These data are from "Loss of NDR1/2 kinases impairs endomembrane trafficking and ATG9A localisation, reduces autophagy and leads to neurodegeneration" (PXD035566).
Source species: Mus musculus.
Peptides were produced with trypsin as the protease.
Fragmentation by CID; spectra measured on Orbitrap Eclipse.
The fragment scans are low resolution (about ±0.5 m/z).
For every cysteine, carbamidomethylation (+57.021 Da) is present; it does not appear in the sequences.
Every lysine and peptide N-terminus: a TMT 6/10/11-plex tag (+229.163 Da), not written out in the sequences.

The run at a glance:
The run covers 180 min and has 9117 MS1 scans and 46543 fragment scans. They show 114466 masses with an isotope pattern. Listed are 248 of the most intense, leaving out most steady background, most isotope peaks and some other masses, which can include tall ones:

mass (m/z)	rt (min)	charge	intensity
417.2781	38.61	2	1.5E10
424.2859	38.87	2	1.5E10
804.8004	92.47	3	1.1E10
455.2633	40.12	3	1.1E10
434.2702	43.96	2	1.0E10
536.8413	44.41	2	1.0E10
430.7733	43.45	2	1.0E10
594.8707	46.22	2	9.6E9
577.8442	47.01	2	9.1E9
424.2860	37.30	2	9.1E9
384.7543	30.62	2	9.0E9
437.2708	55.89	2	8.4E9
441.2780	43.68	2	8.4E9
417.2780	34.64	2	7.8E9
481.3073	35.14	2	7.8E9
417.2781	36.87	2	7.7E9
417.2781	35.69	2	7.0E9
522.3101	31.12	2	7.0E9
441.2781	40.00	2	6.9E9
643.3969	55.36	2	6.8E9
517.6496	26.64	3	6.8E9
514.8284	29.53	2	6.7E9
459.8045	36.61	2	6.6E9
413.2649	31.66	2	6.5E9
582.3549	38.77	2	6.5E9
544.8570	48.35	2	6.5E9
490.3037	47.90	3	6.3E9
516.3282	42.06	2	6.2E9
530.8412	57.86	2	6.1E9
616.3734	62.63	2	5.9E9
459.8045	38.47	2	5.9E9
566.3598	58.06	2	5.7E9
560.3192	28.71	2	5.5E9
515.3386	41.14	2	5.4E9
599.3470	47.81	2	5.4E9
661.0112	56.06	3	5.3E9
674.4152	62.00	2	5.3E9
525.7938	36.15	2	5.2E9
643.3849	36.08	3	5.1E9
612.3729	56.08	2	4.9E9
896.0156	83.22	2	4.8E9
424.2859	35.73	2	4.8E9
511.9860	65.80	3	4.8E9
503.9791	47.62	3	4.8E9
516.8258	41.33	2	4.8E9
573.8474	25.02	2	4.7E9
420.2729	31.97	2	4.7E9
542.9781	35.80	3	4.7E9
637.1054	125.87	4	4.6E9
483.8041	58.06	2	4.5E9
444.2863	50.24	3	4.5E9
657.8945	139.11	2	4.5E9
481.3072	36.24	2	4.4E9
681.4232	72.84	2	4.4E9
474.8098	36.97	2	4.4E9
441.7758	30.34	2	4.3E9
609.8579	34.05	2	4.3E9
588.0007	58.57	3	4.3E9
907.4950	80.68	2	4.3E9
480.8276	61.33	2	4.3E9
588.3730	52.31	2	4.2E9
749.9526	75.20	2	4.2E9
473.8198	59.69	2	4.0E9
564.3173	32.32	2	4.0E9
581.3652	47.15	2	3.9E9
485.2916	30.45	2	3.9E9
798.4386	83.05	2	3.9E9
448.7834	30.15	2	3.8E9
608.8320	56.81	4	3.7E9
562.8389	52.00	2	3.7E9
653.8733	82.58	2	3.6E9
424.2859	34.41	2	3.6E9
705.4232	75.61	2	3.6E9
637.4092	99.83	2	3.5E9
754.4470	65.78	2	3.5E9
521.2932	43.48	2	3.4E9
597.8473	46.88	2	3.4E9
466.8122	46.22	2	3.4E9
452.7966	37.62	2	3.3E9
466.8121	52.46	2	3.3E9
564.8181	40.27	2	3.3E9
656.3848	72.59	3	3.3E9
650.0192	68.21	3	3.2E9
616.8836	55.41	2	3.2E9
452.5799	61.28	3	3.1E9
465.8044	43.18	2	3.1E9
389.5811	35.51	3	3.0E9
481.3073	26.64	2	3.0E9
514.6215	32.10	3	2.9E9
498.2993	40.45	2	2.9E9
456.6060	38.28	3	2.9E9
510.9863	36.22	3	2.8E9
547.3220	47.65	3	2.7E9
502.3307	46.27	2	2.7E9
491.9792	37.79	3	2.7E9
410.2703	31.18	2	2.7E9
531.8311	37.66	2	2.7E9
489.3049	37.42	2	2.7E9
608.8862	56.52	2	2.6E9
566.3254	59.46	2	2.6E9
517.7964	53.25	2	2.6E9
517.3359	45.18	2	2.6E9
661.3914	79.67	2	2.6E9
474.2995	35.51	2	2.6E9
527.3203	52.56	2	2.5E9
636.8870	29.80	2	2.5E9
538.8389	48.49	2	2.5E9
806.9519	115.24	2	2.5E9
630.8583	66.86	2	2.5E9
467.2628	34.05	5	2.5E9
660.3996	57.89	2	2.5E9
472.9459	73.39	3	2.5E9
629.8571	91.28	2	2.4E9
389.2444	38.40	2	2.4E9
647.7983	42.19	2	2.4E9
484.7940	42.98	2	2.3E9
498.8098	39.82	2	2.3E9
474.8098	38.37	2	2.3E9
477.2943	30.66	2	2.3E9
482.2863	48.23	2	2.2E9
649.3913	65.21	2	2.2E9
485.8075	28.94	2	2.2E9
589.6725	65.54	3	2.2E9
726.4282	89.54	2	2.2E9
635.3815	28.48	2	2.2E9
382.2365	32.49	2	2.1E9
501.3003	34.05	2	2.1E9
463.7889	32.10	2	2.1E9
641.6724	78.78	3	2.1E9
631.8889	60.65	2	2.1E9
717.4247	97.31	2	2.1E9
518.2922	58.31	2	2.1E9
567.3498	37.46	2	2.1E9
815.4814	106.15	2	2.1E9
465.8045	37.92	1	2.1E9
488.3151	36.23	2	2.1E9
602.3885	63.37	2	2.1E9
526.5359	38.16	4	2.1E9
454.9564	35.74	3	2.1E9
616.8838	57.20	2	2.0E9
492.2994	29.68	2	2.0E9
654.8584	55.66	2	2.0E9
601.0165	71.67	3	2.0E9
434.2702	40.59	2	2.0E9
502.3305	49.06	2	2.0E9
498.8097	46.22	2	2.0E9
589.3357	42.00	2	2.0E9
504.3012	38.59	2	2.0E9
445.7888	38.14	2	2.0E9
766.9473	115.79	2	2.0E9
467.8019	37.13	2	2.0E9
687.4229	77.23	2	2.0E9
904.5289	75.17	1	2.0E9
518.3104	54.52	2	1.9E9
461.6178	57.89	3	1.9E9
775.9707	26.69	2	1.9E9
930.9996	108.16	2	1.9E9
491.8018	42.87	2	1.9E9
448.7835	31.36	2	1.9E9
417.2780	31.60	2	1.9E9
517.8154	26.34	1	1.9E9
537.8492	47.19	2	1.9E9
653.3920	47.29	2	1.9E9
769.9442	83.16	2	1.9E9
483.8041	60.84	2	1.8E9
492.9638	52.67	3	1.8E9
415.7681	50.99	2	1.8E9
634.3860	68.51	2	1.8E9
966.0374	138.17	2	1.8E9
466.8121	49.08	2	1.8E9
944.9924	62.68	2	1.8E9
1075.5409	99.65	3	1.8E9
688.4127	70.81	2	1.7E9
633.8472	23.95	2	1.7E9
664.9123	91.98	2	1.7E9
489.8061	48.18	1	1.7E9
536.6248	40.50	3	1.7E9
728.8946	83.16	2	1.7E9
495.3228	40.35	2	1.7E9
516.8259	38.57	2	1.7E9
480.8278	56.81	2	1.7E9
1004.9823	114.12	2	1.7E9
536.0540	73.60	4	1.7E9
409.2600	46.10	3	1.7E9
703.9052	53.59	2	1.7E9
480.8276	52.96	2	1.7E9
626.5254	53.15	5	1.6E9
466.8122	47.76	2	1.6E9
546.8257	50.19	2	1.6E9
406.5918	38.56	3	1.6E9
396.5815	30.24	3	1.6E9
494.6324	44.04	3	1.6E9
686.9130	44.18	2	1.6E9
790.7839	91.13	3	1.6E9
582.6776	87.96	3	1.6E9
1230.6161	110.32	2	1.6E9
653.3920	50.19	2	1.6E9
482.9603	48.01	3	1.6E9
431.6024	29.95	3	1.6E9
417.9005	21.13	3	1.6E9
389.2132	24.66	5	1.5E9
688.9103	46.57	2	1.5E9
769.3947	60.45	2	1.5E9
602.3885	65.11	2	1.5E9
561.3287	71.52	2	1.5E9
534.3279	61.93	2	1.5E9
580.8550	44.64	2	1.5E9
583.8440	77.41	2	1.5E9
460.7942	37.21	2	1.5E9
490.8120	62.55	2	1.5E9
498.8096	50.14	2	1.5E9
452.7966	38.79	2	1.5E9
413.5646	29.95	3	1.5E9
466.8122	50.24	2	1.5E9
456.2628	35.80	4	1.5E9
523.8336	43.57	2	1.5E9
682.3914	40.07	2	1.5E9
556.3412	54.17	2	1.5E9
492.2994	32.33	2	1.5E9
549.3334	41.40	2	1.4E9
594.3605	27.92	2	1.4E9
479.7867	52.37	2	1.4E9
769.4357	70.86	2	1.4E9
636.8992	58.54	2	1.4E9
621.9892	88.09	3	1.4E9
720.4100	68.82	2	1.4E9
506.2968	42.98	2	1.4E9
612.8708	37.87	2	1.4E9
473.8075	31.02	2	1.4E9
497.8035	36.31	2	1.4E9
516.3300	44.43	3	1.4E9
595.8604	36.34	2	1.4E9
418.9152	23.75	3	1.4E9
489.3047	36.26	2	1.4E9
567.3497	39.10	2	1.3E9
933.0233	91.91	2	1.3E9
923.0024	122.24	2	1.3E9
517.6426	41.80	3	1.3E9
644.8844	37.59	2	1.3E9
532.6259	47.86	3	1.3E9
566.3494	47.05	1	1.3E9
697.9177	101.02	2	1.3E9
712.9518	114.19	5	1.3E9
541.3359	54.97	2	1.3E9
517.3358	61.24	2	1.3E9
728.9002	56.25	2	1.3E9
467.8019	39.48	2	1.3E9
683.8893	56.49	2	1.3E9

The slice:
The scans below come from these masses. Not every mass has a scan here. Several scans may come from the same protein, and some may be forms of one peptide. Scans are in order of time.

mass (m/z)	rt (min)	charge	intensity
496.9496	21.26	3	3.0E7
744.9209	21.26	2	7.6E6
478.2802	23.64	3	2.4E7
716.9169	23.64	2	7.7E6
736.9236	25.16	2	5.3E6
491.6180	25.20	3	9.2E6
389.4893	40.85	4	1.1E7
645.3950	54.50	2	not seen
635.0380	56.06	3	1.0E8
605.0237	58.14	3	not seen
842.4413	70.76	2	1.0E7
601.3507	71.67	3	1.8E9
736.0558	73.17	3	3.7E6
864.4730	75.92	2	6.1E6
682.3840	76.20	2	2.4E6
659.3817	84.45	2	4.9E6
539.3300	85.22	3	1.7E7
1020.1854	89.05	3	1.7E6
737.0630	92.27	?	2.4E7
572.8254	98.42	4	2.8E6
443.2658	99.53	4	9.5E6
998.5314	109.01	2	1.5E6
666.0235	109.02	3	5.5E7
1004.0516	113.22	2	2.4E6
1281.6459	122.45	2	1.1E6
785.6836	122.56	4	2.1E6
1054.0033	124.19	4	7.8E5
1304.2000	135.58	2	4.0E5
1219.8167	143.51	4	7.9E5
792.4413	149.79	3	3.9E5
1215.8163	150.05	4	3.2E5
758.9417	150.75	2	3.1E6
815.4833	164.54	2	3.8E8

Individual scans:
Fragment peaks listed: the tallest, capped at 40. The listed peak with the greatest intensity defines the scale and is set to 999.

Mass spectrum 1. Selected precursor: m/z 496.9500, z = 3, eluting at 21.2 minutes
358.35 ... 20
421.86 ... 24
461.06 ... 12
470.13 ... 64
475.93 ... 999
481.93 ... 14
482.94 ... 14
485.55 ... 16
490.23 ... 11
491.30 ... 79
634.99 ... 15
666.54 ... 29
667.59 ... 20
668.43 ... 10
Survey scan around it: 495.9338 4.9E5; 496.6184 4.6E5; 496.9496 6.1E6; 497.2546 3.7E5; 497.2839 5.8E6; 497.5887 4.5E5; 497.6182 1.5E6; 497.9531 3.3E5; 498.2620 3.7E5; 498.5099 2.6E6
Peak assignments: -
Proposed peptide: RTVEM(ox)HNK
Posterior probability: 0.90
Alternative assignments: none

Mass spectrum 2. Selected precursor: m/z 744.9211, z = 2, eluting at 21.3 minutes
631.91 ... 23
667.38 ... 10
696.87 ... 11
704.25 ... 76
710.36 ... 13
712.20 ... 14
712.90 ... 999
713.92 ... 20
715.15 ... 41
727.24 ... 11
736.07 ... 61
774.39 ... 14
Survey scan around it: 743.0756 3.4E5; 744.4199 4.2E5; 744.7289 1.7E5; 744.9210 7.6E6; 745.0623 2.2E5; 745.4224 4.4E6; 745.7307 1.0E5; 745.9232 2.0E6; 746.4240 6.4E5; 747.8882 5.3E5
Peak assignments: 736.07 p-H2O++
Proposed peptide: RTVEM(ox)HNK
Posterior probability: 0.60
Alternative assignments: none

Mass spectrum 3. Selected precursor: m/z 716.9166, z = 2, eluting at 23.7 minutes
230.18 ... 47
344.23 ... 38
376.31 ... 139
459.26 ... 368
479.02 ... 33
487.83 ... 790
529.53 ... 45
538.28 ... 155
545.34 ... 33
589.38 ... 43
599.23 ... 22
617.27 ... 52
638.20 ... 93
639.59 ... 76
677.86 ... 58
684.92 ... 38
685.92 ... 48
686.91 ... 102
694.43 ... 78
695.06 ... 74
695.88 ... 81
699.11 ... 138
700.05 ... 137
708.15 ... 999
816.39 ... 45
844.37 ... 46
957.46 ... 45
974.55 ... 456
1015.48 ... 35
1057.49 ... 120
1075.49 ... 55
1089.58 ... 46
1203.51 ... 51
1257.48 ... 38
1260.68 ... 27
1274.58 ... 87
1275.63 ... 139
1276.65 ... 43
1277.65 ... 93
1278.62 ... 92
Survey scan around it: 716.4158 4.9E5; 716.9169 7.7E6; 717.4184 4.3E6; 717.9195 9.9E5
Peak assignments: 376.31 y1, 589.38 y3, 974.55 y7, 487.83 y7++, 1089.58 y8, 545.34 y8++, 344.23 b1, 459.26 b2, 617.27 b4, 844.37 b6, 1057.49 b8, 957.46 y7-NH3, 599.23 b4-H2O, 708.15 p-H2O++
Proposed peptide: NDGTVQGRK
Posterior probability: 0.98
Alternative assignments: none

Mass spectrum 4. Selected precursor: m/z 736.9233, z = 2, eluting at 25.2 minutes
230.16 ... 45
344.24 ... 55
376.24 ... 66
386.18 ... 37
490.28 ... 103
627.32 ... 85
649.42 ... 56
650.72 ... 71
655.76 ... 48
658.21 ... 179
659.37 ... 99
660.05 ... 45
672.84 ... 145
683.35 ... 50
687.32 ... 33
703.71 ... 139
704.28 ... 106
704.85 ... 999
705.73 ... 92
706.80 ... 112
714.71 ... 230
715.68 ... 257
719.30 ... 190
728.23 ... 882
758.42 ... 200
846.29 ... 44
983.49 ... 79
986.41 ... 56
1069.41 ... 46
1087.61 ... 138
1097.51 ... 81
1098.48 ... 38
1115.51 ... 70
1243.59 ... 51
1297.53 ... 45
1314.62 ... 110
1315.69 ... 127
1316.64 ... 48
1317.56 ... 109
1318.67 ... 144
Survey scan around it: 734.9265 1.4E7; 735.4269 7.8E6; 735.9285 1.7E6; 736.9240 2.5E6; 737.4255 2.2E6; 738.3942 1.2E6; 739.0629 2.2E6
Peak assignments: 376.24 y1, 490.28 y2, 627.32 y3, 758.42 y4, 986.41 y6, 1087.61 y7, 386.18 b1, 846.29 b5, 983.49 b6, 1097.51 b7, 687.32 a4, 728.23 p-H2O++, 1098.48 b7 13C
Proposed peptide: RTVEMHNK
Posterior probability: 0.99
Alternative assignments: none

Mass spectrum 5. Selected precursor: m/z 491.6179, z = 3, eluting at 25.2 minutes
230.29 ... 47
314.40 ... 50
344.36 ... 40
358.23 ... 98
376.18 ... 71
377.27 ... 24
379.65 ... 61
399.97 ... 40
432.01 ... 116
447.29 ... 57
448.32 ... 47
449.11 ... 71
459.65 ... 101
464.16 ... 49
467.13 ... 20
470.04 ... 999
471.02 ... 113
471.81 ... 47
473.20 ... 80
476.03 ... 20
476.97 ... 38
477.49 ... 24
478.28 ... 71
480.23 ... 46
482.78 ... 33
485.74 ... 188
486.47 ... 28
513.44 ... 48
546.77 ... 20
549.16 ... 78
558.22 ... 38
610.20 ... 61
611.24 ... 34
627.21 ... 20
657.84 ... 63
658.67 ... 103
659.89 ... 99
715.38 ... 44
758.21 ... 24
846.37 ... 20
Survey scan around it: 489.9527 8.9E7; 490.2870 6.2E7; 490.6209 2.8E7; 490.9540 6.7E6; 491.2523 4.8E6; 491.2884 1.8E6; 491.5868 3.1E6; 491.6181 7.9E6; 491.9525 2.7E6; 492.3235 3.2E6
Peak assignments: 376.18 y1, 715.38 b4, 846.37 b5, 473.20 y2-NH3, 485.74 p-H2O+++, 377.27 y1 13C
Proposed peptide: RTVEMHNK
Posterior probability: 0.85
Alternative assignments: none

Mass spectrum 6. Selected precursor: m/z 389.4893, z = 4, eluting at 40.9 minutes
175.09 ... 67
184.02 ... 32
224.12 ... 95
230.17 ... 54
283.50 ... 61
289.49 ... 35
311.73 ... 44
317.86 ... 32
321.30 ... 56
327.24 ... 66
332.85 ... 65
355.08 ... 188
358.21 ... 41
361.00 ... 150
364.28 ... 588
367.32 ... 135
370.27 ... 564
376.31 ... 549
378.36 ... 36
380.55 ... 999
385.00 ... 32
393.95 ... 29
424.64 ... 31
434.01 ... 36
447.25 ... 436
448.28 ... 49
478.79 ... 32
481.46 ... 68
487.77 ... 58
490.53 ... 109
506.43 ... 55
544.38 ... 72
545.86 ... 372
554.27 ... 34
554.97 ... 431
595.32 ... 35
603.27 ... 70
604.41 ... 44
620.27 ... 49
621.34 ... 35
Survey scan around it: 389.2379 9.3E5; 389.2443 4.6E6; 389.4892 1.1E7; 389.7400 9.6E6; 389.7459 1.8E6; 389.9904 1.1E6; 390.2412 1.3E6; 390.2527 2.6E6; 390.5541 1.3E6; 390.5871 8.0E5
Peak assignments: 376.31 y1, 447.25 y2, 224.12 y2++, 544.38 y7++, 367.32 b1, 490.53 b6++, 554.97 b7++, 370.27 b7+++, 545.86 b7-H2O++, 448.28 y2 13C
Proposed peptide: HTLRELEAK
Posterior probability: 0.99
Alternative assignments: none

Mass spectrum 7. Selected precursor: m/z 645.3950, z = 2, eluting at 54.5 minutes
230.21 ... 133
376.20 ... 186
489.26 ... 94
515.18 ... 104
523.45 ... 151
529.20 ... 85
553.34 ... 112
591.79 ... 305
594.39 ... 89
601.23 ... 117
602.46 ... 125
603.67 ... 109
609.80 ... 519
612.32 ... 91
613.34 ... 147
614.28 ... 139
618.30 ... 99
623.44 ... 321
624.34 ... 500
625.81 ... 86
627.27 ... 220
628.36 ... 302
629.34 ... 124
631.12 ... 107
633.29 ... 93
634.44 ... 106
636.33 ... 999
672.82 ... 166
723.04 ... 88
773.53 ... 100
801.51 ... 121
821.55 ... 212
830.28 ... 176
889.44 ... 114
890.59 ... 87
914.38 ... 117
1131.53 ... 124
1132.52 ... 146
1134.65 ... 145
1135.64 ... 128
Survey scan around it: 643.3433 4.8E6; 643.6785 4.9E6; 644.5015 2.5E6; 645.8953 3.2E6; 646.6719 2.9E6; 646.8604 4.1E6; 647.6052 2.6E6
Peak assignments: 376.20 y1, 602.46 y3, 773.53 y6, 830.28 y7, 631.12 b5, 801.51 b7, 914.38 b8, 613.34 b5-H2O, 489.26 y2 or a3, 636.33 p-H2O++
Proposed peptide: TEGGGGILK
Posterior probability: 0.98
Alternative assignments: none

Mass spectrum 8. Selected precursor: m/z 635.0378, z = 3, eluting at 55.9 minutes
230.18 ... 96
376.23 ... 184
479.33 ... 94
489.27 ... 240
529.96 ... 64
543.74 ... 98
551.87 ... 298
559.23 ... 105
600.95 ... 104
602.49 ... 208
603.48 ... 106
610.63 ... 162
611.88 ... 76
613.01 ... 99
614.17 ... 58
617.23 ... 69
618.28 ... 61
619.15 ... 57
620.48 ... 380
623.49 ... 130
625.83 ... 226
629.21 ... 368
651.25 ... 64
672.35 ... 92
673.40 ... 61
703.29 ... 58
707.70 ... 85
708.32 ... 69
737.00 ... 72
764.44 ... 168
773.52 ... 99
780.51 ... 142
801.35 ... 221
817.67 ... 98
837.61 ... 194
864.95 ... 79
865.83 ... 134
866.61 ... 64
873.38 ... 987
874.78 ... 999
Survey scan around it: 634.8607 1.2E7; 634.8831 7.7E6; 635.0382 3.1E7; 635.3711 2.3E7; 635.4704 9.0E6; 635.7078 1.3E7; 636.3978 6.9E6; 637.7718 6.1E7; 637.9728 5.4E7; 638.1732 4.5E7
Peak assignments: 376.23 y1, 489.27 y2, 602.49 y3, 551.87 y7++, 737.00 y10++, 780.51 y11++, 559.23 b3, 672.35 b4, 801.35 b5, 479.33 b6++, 543.74 b7++, 600.95 b8++, 651.25 b9++, 707.70 b10++, 764.44 b11++, 629.21 p-H2O+++, 603.48 y3 13C
Proposed peptide: NSQLERENTLLK
Posterior probability: 0.99
Alternative assignments: none

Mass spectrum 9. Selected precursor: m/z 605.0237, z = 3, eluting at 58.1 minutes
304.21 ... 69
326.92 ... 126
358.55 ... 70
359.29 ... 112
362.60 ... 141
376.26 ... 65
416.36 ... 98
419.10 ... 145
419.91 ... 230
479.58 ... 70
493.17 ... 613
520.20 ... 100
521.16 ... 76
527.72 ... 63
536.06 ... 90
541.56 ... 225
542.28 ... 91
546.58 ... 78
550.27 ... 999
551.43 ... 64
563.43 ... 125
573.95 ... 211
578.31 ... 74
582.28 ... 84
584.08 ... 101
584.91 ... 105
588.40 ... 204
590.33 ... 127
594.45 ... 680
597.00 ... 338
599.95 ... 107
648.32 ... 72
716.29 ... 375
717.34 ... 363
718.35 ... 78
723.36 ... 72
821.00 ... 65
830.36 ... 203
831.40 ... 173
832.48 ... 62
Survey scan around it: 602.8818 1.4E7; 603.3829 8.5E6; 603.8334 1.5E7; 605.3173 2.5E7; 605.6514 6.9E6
Peak assignments: -
Proposed peptide: no confident match

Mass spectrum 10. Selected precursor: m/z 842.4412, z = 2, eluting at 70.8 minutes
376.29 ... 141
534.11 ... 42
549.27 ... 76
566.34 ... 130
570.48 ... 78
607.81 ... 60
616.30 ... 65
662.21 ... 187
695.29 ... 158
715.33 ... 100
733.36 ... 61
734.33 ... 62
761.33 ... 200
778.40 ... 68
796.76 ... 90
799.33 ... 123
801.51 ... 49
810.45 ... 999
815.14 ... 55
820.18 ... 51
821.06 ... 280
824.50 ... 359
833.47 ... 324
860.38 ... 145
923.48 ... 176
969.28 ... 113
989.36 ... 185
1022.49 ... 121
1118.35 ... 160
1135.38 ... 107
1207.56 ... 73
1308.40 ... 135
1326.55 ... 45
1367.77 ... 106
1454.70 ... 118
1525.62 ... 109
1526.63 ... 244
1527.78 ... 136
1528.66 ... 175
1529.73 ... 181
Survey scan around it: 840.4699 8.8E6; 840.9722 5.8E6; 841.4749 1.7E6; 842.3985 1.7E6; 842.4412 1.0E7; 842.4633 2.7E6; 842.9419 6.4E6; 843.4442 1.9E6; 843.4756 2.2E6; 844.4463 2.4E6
Peak assignments: 376.29 y1, 1367.77 y9, 570.48 b3, 733.36 b4, 1308.40 b9, 715.33 b4-H2O, 833.47 p-H2O++
Proposed peptide: SRPYDSM(ox)EPK
Posterior probability: 0.55
Alternative assignments: none

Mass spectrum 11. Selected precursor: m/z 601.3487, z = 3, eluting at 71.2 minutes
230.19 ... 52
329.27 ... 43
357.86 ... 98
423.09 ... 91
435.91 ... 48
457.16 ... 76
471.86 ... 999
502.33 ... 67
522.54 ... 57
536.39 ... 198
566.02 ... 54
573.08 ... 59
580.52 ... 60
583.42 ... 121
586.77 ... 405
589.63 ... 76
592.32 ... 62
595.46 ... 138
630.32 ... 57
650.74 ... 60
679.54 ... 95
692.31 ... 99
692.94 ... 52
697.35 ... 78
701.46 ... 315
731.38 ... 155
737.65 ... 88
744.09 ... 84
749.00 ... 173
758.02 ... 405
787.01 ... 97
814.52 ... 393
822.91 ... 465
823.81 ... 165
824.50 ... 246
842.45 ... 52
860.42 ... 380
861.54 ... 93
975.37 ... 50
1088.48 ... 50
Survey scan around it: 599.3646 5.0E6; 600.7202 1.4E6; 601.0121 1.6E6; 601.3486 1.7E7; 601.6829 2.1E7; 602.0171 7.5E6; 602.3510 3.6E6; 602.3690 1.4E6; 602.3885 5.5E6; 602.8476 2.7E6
Peak assignments: 502.33 y4, 630.32 y5, 731.38 y6, 860.42 y7, 975.37 y8, 1088.48 y9, 737.65 y12++, 329.27 b1, 457.16 b2, 471.86 b6++, 536.39 b7++, 586.77 b8++, 650.74 b9++, 701.46 b10++, 758.02 b11++, 814.52 b12++, 842.45 y7-H2O, 697.35 b4-NH3, 692.31 b10-H2O++, 749.00 b11-H2O++, 357.86 b4++ or y6-NH3++, 595.46 p-H2O+++, 861.54 y7 13C
Proposed peptide: VQTRLDETQTLLR
Posterior probability: 0.99
Alternative assignments: none

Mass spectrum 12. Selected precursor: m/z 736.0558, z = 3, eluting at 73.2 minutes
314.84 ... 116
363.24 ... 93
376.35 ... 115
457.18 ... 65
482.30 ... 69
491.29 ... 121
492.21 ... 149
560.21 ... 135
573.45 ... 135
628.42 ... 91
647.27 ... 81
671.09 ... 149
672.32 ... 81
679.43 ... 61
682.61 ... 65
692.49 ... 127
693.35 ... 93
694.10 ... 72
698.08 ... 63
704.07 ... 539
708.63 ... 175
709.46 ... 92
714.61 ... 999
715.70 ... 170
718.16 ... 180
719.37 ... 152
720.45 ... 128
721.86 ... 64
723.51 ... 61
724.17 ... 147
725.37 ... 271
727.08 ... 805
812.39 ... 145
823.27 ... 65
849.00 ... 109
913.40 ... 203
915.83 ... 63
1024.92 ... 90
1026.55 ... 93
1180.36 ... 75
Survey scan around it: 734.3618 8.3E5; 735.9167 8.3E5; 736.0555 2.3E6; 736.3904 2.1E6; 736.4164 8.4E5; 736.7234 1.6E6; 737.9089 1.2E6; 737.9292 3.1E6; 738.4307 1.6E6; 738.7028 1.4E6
Peak assignments: 376.35 y1, 491.29 y2, 628.42 y3, 314.84 y3++, 725.37 y4, 363.24 y4++, 812.39 y5, 913.40 y6, 457.18 y6++, 1026.55 y7, 692.49 y11++, 492.21 b2, 823.27 b4, 647.27 b9++, 698.08 b10++, 915.83 b14++, 849.00 y13-H2O++
Proposed peptide: VYW(ox)ETGAQITSPHDK
Posterior probability: 0.90
Alternative assignments: none

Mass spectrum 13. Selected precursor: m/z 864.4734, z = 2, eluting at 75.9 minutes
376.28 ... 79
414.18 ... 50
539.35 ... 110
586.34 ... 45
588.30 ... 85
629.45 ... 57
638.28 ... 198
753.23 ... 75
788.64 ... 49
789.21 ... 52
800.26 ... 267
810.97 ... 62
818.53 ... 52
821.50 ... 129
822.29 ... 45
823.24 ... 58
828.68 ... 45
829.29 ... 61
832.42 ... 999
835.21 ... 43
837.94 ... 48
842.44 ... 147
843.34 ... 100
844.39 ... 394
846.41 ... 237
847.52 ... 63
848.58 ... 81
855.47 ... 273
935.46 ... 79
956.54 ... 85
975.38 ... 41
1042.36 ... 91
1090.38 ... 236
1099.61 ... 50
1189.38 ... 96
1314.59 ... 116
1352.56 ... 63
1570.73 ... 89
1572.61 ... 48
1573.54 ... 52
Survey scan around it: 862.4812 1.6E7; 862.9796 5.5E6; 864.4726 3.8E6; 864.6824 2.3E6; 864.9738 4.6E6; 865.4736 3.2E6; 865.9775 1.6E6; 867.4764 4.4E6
Peak assignments: 376.28 y1, 539.35 y2, 638.28 y3, 753.23 y4, 1099.61 y7, 1314.59 y9, 414.18 b2, 629.45 b4, 789.21 b5, 975.38 b7, 1090.38 b8, 1189.38 b9, 1352.56 b10, 855.47 p-H2O++
Proposed peptide: ALSQCSVDVYK
Posterior probability: 0.99
Alternative assignments: none

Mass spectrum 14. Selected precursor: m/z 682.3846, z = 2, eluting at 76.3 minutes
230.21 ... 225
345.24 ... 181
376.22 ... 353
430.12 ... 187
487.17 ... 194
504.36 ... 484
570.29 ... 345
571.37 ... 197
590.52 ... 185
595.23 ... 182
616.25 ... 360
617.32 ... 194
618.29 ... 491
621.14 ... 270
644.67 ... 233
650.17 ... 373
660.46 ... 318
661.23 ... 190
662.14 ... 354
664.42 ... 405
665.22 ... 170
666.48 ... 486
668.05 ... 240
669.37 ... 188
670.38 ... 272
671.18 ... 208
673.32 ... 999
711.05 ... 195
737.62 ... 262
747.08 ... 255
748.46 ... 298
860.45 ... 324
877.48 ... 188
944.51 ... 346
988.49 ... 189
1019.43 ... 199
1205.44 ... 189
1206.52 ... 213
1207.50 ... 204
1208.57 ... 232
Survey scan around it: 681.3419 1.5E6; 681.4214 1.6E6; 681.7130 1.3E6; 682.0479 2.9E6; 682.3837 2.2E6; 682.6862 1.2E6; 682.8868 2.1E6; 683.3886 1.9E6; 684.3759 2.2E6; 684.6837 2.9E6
Peak assignments: 376.22 y1, 504.36 y3, 748.46 y5, 877.48 y6, 1019.43 y8, 345.24 b1, 487.17 b3, 616.25 b4, 860.45 b6, 988.49 b8, 673.32 p-H2O++
Proposed peptide: DAAEMLGAK
Posterior probability: 0.99
Alternative assignments: none

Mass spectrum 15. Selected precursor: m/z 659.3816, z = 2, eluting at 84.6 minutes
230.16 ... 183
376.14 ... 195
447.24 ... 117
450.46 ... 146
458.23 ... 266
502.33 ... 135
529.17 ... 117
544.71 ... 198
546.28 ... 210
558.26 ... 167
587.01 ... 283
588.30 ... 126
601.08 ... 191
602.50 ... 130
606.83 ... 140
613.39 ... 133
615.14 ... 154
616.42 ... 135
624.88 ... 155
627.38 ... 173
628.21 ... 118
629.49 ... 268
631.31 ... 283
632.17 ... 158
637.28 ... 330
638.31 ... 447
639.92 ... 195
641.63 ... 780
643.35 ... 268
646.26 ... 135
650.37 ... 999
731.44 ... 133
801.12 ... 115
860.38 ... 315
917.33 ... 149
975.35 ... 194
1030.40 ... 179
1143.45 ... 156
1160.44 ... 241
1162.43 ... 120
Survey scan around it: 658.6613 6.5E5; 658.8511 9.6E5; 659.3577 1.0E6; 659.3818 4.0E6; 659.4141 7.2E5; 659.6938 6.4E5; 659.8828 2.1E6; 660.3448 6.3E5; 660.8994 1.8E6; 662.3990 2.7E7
Compared with scan 11, the neutral mass is about 484.28 Da lighter. Recurring here: that scan's y4, y6, y7 and y8.
Peak assignments: 502.33 y4, 731.44 y6, 860.38 y7, 975.35 y8, 458.23 b2, 917.33 b6, 1030.40 b7, 1143.45 b8, 650.37 p-H2O++
Proposed peptide: LDETQTLLR
Posterior probability: 0.99
Alternative assignments: none

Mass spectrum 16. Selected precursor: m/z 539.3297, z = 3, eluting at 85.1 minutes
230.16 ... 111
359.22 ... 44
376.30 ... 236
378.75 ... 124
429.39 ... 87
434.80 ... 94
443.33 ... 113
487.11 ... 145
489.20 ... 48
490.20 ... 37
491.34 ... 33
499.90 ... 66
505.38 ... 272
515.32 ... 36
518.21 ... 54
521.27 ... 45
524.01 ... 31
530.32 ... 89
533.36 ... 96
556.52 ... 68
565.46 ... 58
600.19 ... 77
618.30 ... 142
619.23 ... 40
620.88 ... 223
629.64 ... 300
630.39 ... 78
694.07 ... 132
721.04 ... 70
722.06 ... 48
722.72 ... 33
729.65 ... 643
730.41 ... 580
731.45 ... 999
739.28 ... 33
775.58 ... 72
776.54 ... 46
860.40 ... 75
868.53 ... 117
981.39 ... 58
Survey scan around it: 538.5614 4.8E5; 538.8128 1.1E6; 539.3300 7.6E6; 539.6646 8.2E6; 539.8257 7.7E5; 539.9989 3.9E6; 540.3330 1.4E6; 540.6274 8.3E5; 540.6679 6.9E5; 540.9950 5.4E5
Peak assignments: 376.30 y1, 505.38 y2, 618.30 y3, 731.45 y4, 860.40 y5, 565.46 y7++, 629.64 y8++, 487.11 b2, 600.19 b3, 378.75 b4++, 443.33 b5++, 620.88 b8++, 533.36 p-H2O+++, 619.23 y3 13C
Proposed peptide: EQIRELLEK
Posterior probability: 0.99
Alternative assignments: none

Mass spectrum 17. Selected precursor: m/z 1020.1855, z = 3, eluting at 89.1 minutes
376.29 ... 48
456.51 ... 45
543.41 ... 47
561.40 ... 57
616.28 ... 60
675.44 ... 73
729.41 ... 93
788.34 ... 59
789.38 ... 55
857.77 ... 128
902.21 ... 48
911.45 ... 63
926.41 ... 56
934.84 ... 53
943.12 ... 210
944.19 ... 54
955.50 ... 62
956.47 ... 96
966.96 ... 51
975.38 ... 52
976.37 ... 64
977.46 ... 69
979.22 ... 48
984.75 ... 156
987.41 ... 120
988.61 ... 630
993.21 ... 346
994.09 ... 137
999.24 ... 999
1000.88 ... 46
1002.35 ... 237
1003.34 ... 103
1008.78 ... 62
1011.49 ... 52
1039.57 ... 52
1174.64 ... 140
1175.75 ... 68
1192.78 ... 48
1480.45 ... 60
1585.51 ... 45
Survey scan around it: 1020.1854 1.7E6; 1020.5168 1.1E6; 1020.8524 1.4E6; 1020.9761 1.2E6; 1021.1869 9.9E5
Peak assignments: 376.29 y1, 561.40 y3, 675.44 y4, 788.34 y5, 1039.57 y7, 857.77 y13++, 943.12 y15++, 1000.88 y16++, 616.28 b4, 729.41 b5, 988.61 b7, 1174.64 b9, 1192.78 b20++, 543.41 y3-H2O, 1175.75 b9 13C
Proposed peptide: DSALIQMADGNQSQLAM(ox)NHLNGQK
Posterior probability: 0.98
Alternative assignments: none

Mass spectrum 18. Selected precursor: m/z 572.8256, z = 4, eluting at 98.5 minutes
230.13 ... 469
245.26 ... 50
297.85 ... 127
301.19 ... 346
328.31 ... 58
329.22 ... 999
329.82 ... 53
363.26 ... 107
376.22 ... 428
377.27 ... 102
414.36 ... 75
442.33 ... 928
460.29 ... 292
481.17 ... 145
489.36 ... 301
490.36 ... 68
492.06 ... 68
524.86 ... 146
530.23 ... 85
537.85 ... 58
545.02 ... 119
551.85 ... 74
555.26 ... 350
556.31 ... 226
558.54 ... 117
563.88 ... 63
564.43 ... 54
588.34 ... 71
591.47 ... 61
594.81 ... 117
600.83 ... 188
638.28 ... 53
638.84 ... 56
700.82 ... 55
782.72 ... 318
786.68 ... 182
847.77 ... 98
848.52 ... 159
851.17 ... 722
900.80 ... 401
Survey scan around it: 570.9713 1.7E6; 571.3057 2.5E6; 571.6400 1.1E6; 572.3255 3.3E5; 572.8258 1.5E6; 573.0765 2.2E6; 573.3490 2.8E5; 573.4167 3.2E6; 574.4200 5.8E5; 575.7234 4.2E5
Peak assignments: 376.22 y1, 489.36 y2, 245.26 y2++, 588.34 y3, 537.85 y7++, 700.82 y10++, 782.72 y11++, 847.77 y12++, 481.17 b2, 297.85 b3++, 363.26 b4++, 530.23 b7++, 786.68 b11++, 524.86 b11+++, 851.17 b12++, 900.80 b13++, 600.83 b13+++, 377.27 y1 13C, 490.36 y2 13C
Proposed peptide: NHLMYAVREEVEVLK
Posterior probability: 0.99
Alternative assignments: none

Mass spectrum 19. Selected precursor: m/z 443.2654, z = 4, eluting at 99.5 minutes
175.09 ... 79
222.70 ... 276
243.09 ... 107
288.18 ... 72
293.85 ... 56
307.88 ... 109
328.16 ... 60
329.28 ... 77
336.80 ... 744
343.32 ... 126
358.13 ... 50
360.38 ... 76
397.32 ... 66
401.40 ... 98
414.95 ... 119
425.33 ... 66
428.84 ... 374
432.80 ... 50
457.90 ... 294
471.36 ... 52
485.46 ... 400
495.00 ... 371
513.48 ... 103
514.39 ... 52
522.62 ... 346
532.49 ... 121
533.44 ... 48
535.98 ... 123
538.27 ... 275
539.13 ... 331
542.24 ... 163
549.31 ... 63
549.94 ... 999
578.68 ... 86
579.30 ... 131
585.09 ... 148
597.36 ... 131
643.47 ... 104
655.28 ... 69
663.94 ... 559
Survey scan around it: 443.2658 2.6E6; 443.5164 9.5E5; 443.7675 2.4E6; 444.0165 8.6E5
Peak assignments: 175.09 y1, 288.18 y2, 222.70 y3++, 336.80 y5++, 401.40 y6++, 457.90 y7++, 522.62 y8++, 579.30 y9++, 643.47 y10++, 329.28 b1, 243.09 b2++, 307.88 b3++, 428.84 b5++, 549.94 b7++, 663.94 b9++, 495.00 b10+++, 542.24 y4-NH3, 513.48 y8-H2O++, 485.46 b6++ or b2, 597.36 b3-NH3 or b8-H2O++
Proposed peptide: VRELELELDRLR
Posterior probability: 0.99
Alternative assignments: none

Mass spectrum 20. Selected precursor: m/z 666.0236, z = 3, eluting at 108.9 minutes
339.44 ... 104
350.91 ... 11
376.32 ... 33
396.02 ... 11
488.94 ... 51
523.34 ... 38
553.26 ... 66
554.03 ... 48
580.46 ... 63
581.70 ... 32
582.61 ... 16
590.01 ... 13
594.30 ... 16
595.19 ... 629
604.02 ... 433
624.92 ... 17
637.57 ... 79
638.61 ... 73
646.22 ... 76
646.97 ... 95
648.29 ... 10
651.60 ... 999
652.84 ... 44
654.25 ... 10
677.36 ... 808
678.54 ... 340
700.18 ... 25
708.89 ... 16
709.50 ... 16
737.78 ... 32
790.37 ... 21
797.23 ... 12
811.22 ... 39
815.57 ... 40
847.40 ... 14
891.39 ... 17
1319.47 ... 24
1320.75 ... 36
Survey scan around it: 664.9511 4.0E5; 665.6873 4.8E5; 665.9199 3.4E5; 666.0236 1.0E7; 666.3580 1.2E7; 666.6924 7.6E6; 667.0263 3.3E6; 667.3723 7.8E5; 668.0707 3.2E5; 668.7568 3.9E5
Peak assignments: 376.32 y1, 523.34 y2, 580.46 y3, 677.36 y4, 339.44 y4++, 790.37 y5, 847.40 b5, 488.94 b6++, 553.26 b7++, 604.02 b8++, 1319.47 b9, 737.78 b11++, 651.60 b9-H2O++, 595.19 b8-H2O++ or b8-NH3++, 678.54 y4 13C
Proposed peptide: EGFHFEETLPGFK
Posterior probability: 0.99
Alternative assignments: none

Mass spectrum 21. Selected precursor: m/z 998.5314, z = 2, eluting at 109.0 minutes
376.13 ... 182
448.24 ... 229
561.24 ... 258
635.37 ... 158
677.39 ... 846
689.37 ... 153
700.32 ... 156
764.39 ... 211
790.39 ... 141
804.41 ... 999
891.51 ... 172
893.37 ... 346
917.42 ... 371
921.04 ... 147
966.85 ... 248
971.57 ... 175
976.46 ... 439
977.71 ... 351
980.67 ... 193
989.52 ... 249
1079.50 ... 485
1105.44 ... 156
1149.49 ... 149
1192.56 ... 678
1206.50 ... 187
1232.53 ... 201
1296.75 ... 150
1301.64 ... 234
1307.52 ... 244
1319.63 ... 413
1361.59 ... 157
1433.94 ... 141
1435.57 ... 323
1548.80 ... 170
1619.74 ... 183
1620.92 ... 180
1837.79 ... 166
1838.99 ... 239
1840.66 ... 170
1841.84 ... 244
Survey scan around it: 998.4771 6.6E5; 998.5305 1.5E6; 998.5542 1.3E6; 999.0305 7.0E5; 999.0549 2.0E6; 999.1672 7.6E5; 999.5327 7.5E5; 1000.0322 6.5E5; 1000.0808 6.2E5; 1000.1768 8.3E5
The same neutral mass as scan 20, at another charge and at about the same time. The peaks in common include that scan's b9, y1, y4 and y5.
Peak assignments: 376.13 y1, 677.39 y4, 790.39 y5, 891.51 y6, 1149.49 y8, 1296.75 y9, 1433.94 y10, 700.32 b4, 976.46 b6, 1105.44 b7, 1206.50 b8, 1319.63 b9, 1619.74 y12-H2O, 1301.64 b9-H2O, 989.52 p-H2O++, 1620.92 y12-H2O 13C
Proposed peptide: EGFHFEETLPGFK
Posterior probability: 0.99
Alternative assignments: none

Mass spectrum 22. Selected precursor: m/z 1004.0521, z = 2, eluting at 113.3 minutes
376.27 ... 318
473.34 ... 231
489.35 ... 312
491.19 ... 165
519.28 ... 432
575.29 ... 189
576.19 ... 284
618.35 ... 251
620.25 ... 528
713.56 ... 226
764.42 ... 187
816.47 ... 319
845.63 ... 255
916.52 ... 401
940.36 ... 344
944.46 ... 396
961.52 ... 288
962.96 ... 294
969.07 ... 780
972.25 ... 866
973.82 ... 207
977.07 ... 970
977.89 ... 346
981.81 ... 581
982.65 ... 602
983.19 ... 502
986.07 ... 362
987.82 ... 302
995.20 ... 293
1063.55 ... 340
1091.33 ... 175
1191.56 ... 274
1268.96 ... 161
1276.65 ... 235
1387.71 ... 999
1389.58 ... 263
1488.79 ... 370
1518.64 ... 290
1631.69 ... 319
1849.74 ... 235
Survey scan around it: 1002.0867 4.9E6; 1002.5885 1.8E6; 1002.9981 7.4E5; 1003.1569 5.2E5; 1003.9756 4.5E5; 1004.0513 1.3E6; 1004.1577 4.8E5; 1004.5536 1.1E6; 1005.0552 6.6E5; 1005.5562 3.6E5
Peak assignments: 376.27 y1, 489.35 y2, 618.35 y3, 845.63 y5, 916.52 y6, 1063.55 y7, 1191.56 y8, 1387.71 y10, 1488.79 y11, 519.28 b2, 620.25 b3, 816.47 b5, 944.46 b6, 1091.33 b7, 1276.65 b9, 1389.58 b10, 1518.64 b11, 1631.69 b12, 491.19 a2, 995.20 p-H2O++
Proposed peptide: CETPVQFANIELK
Posterior probability: 0.99
Alternative assignments: none

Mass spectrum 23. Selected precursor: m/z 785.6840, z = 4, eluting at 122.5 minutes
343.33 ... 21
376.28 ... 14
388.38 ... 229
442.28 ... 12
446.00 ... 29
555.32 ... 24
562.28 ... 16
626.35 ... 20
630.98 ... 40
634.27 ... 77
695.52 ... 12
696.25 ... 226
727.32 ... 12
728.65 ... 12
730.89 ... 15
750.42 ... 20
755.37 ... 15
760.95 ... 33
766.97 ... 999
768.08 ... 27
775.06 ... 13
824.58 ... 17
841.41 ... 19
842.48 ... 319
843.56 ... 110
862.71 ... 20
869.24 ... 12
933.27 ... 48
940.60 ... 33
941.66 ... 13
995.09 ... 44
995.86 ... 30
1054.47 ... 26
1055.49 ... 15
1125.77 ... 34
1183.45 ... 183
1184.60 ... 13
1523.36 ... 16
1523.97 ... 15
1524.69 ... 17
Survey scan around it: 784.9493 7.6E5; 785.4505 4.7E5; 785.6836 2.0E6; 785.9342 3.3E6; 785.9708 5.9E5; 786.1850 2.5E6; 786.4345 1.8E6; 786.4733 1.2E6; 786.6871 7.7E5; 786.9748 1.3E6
Peak assignments: 388.38 y4++, 446.00 y5++, 630.98 y8++, 634.27 y14+++, 696.25 y16+++, 766.97 y18+++, 933.27 y23+++, 343.33 b1, 555.32 b3, 626.35 b4, 842.48 b6, 1054.47 b8, 940.60 b16++, 1183.45 b20++, 843.56 b6 13C, 1055.49 b8 13C
Proposed peptide: IVLATDPDADRLAVAELQEN(deam)GRWK
Posterior probability: 0.98
Alternative assignments: none

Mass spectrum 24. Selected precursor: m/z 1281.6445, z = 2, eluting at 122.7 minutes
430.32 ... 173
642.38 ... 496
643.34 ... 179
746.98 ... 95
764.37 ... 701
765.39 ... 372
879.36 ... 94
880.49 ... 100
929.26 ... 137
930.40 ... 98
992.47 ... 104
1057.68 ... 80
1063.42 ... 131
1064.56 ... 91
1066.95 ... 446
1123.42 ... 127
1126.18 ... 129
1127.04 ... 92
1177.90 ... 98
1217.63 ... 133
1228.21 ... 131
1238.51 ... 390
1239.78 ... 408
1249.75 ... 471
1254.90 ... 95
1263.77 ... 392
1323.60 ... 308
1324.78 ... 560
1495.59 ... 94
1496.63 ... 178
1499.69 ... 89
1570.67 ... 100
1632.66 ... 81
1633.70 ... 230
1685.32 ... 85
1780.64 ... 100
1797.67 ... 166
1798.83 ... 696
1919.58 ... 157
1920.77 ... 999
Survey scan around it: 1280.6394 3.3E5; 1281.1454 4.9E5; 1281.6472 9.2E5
Peak assignments: 764.37 y7, 879.36 y8, 992.47 y9, 1063.42 y10, 1323.60 y12, 1495.59 y14, 1632.66 y15, 1919.58 y18, 1066.95 y20++, 430.32 b2, 642.38 b4, 929.26 b7, 1123.42 b9, 1238.51 b10, 1797.67 b15, 1057.68 y20-H2O++, 643.34 b4 13C, 765.39 y7 13C, 930.40 b7 13C, 1064.56 y10 13C
Proposed peptide: SIPDGTEHGDFLALDLGGTNFR with an M+1 precursor
Posterior probability: 0.85
Alternative assignments: none

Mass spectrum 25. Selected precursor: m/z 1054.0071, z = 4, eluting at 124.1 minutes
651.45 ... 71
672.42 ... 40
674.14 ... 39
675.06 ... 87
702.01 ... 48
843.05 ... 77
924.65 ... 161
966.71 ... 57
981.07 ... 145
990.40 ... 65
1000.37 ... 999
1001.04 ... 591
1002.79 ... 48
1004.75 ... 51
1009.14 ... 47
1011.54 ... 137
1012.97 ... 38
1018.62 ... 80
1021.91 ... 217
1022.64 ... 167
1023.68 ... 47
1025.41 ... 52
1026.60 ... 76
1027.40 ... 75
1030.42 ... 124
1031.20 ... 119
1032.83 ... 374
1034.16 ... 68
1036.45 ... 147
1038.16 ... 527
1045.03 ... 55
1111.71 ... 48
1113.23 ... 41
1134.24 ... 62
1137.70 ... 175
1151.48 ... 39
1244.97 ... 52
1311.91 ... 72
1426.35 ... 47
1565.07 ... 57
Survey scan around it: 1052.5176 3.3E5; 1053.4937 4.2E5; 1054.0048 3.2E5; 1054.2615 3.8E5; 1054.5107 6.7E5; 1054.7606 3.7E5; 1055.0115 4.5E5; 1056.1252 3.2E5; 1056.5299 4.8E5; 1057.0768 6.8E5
Peak assignments: 675.06 b4, 651.45 b9++, 702.01 b10++, 843.05 b13++, 924.65 b14++, 981.07 b15++, 1030.42 b16++, 1311.91 b21++, 1565.07 b25++
Proposed peptide: VEGCRDLLETPGQYLVYNGDLVEYDADHM(ox)AQLQR
Posterior probability: 0.90
Alternative assignments: none

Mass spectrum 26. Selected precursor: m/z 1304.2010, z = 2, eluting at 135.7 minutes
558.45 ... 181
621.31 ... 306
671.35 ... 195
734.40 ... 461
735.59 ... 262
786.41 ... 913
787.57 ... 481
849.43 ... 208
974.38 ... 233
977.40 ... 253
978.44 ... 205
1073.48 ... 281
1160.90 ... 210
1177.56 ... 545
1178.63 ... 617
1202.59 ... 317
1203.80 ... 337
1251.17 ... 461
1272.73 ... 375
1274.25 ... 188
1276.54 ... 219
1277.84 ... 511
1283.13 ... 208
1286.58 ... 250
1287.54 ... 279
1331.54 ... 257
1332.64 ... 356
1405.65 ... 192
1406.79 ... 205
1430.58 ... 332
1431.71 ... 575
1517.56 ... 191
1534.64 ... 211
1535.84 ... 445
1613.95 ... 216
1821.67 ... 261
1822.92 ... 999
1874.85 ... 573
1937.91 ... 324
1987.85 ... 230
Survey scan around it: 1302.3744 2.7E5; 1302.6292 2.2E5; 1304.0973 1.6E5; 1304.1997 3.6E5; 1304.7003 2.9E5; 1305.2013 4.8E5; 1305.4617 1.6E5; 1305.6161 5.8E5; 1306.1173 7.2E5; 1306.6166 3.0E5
Peak assignments: 621.31 y3, 734.40 y4, 849.43 y5, 977.40 y6, 1177.56 y8, 1276.54 y9, 1405.65 y10, 1534.64 y11, 1821.67 y14, 558.45 b3, 671.35 b4, 786.41 b5, 974.38 b7, 1073.48 b8, 1202.59 b9, 1331.54 b10, 1430.58 b11, 1517.56 b12, 735.59 y4 13C, 787.57 b5 13C, 1406.79 y10 13C
Proposed peptide: VTQLDSTVEEVSLQDINMK
Posterior probability: 0.99
Alternative assignments: none

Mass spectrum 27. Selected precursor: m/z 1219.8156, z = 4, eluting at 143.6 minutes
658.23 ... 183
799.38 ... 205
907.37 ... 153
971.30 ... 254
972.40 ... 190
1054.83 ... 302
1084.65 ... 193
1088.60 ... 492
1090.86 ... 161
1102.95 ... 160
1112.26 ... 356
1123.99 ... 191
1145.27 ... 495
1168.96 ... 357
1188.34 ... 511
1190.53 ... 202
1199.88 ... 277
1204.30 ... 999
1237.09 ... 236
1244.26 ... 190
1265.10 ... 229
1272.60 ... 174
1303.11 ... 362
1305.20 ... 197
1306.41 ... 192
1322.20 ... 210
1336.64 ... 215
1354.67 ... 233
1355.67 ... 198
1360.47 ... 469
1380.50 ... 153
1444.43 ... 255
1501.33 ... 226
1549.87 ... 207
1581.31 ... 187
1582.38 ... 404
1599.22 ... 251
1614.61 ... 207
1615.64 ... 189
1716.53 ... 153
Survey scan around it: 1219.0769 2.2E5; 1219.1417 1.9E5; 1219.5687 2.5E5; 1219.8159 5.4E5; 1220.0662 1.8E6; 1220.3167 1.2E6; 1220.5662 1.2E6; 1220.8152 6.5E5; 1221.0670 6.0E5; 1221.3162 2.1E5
Peak assignments: 799.38 y4, 971.30 y6, 1084.65 y7, 1244.26 y8, 1444.43 y10, 1305.20 y21++, 1354.67 y22++, 1581.31 y26++, 1054.83 y26+++, 1088.60 y27+++, 658.23 b4, 1336.64 b10, 1614.61 b12, 1599.22 b27++, 1716.53 b29++, 1265.10 b32+++, 972.40 y6 13C, 1615.64 b12 13C
Proposed peptide: SQNVSM(ox)ESEVYDTPENIVHGSGSQLFDHVAECLGDFM(ox)EK
Posterior probability: 0.90
Alternative assignments: none

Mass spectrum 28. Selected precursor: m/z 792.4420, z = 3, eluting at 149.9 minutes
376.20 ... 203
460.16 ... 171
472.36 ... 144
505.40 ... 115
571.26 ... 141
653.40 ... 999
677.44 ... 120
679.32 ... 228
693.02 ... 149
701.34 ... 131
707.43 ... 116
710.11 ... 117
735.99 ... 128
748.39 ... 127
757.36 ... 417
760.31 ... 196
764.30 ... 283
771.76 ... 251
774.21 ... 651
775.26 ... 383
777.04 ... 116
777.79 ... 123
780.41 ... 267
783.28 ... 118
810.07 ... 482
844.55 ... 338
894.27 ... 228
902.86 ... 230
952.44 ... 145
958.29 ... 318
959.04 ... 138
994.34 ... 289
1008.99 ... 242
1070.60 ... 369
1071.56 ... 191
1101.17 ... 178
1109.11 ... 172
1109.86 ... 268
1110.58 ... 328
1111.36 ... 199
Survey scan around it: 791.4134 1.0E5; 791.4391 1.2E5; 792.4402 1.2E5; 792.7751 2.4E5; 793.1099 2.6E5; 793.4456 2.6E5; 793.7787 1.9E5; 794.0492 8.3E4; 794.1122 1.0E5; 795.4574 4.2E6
Peak assignments: 460.16 y4, 1070.60 y10, 810.07 y15++, 902.86 y17++, 952.44 y18++, 1008.99 y19++, 472.36 b2, 757.36 b5, 653.40 b10++, 710.11 b11++, 958.29 b16++, 994.34 b17++, 1101.17 b19++, 571.26 b3 or y5-H2O, 844.55 y8 or b14++, 894.27 b15++ or y17-H2O++, 1071.56 y10 13C
Proposed peptide: ELVGEYGRGDLIGVVEALTR
Posterior probability: 0.99
Alternative assignments: none

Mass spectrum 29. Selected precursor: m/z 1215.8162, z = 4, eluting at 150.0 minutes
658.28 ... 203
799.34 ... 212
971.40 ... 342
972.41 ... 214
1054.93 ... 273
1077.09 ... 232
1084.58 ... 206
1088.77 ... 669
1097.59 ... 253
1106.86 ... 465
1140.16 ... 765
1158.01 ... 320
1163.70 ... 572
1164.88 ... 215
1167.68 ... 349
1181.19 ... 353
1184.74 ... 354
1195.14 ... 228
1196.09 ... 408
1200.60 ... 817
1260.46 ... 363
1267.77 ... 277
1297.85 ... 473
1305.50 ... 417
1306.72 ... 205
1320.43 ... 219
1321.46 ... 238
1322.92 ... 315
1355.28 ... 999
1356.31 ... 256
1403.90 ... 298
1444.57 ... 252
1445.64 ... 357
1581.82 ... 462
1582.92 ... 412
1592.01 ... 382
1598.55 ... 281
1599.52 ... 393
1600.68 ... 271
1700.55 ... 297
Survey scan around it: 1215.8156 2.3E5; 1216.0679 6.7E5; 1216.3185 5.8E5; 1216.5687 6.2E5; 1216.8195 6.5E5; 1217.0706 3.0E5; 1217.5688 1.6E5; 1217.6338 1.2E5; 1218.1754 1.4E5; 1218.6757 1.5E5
Against scan 27, the neutral mass is about 16.00 Da lighter. Shared peaks include that scan's b4, y4, y6, y7, y10, y21++ and y26+++. Moved by the same mass: scan 27's b10 to 1320.43, b12 to 1598.55.
Peak assignments: 799.34 y4, 971.40 y6, 1084.58 y7, 1444.57 y10, 1305.50 y21++, 1054.93 y26+++, 1181.19 y29+++, 658.28 b4, 1320.43 b10, 1598.55 b12, 1077.09 b17++, 1195.14 b19++, 1106.86 b28+++, 972.41 y6 13C
Proposed peptide: SQNVSMESEVYDTPENIVHGSGSQLFDHVAECLGDFM(ox)EK
Posterior probability: 0.90
Alternative assignments: none

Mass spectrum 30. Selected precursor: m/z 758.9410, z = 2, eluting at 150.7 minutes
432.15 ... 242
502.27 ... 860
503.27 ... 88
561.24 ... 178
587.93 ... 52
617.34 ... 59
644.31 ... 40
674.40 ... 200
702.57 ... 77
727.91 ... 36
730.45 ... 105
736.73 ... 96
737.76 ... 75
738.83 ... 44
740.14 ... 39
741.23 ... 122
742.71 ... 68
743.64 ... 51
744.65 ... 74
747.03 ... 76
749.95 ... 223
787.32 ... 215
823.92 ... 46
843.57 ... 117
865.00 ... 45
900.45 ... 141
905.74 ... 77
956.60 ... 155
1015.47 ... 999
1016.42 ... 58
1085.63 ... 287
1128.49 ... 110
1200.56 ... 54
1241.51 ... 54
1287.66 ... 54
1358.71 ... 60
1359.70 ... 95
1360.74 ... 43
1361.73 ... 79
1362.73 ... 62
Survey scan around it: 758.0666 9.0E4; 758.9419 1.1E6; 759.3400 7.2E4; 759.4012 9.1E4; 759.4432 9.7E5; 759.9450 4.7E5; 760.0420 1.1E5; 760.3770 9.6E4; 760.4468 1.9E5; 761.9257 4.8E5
Peak assignments: 502.27 y4, 617.34 y5, 730.45 y6, 843.57 y7, 956.60 y8, 1085.63 y9, 1200.56 y10, 432.15 b2, 561.24 b3, 674.40 b4, 787.32 b5, 900.45 b6, 1015.47 b7, 1128.49 b8, 749.95 p-H2O++, 503.27 y4 13C, 1016.42 b7 13C
Proposed peptide: SDEILIDILTR
Posterior probability: 0.99
Alternative assignments: none

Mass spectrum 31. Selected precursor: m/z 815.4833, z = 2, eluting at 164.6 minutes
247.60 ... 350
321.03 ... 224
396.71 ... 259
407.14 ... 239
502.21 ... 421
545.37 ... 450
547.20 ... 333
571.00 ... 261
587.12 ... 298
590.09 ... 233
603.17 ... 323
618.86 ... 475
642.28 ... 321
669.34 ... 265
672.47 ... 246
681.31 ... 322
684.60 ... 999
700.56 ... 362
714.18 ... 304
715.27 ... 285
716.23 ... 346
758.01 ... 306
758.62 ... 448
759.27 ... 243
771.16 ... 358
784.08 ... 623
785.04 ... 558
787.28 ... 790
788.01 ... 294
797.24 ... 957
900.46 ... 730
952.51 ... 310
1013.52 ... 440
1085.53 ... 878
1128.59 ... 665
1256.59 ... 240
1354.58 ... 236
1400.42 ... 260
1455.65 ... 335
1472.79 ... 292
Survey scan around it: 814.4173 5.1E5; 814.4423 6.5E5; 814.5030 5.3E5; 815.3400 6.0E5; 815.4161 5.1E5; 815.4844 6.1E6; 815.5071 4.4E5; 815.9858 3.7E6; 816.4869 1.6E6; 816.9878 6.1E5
Against scan 30, the neutral mass is about 113.08 Da heavier. Shared peaks include scan 30's y4 and y9. Moved by the same mass: scan 30's b2 to 545.37 (b3 here), b4 to 787.28 (b5 here), b5 to 900.46 (b6 here), b6 to 1013.52 (b7 here), b7 to 1128.59 (b8 here).
Peak assignments: 502.21 y4, 1085.53 y9, 545.37 b3, 787.28 b5, 900.46 b6, 1013.52 b7, 1128.59 b8, 1354.58 b10, 1455.65 b11, 759.27 a5
Proposed peptide: LSDEILIDILTR
Posterior probability: 0.99
Alternative assignments: none

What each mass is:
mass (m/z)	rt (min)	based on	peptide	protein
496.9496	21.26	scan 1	RTVEM(ox)HNK	Hk1
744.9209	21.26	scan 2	RTVEM(ox)HNK (uncertain)	Hk1, if the peptide is right
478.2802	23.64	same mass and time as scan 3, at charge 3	NDGTVQGRK	Dctn1
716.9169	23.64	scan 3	NDGTVQGRK	Dctn1
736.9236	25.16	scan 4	RTVEMHNK	Hk1
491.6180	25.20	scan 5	RTVEMHNK	Hk1
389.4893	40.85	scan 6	HTLRELEAK	Ggps1
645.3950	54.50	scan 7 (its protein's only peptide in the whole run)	TEGGGGILK	Tmem51 (rests on one peptide)
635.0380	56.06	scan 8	NSQLERENTLLK	Tsc22d3
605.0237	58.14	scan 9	unknown	-
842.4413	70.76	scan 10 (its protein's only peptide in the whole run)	SRPYDSM(ox)EPK (uncertain)	Drc3, if the peptide is right (rests on one peptide)
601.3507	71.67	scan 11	VQTRLDETQTLLR	Dctn1
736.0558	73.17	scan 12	VYW(ox)ETGAQITSPHDK	Pgm2l1
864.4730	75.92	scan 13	ALSQCSVDVYK	Dctn1
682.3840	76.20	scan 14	DAAEMLGAK	Kif3b
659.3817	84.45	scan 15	LDETQTLLR	Dctn1
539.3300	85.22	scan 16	EQIRELLEK	Tsc22d3
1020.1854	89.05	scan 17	DSALIQMADGNQSQLAM(ox)NHLNGQK	Ptbp2
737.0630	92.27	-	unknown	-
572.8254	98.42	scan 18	NHLMYAVREEVEVLK	Tsc22d3
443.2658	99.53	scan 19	VRELELELDRLR	Hexim1
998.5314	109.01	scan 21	EGFHFEETLPGFK	Pgm2l1
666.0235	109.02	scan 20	EGFHFEETLPGFK	Pgm2l1
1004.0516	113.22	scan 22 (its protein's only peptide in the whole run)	CETPVQFANIELK	Slitrk4 (rests on one peptide)
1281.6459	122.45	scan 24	SIPDGTEHGDFLALDLGGTNFR with an M+1 precursor	Hk1
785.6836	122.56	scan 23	IVLATDPDADRLAVAELQEN(deam)GRWK	Pgm2l1
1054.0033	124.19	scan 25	VEGCRDLLETPGQYLVYNGDLVEYDADHM(ox)AQLQR	Exoc8
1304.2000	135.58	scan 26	VTQLDSTVEEVSLQDINMK	Wasf3
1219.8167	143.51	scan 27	SQNVSM(ox)ESEVYDTPENIVHGSGSQLFDHVAECLGDFM(ox)EK	Hk1
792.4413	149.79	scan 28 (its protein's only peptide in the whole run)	ELVGEYGRGDLIGVVEALTR	Pnpla6 (rests on one peptide)
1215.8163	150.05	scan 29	SQNVSMESEVYDTPENIVHGSGSQLFDHVAECLGDFM(ox)EK	Hk1
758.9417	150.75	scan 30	SDEILIDILTR	Hk1
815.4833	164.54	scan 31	LSDEILIDILTR	Hk1

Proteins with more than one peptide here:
- Scans 1, 4, 5, 24, 27, 29, 30 and 31: 5 peptides of Hexokinase-1 (Hk1, P17710). These scans cover residues 87-98, 158-196, 574-595 and 607-614 of its 974 residues. Scan 2 may belong here too.
- Scans 3, 11, 13 and 15: 4 peptides of Dynactin subunit 1 (Dctn1, O08788). These scans cover residues 69-77, 673-683 and 994-1006 of its 1281 residues.
- Scans 8, 16 and 18: 3 peptides of TSC22 domain family protein 3 (Tsc22d3, Q9Z2S7). These scans cover residues 63-98 of its 137 residues.
- Scans 12, 20, 21 and 23: 3 peptides of Glucose 1,6-bisphosphate synthase (Pgm2l1, Q8CAA7). These scans cover residues 186-200, 327-350 and 400-412 of its 621 residues.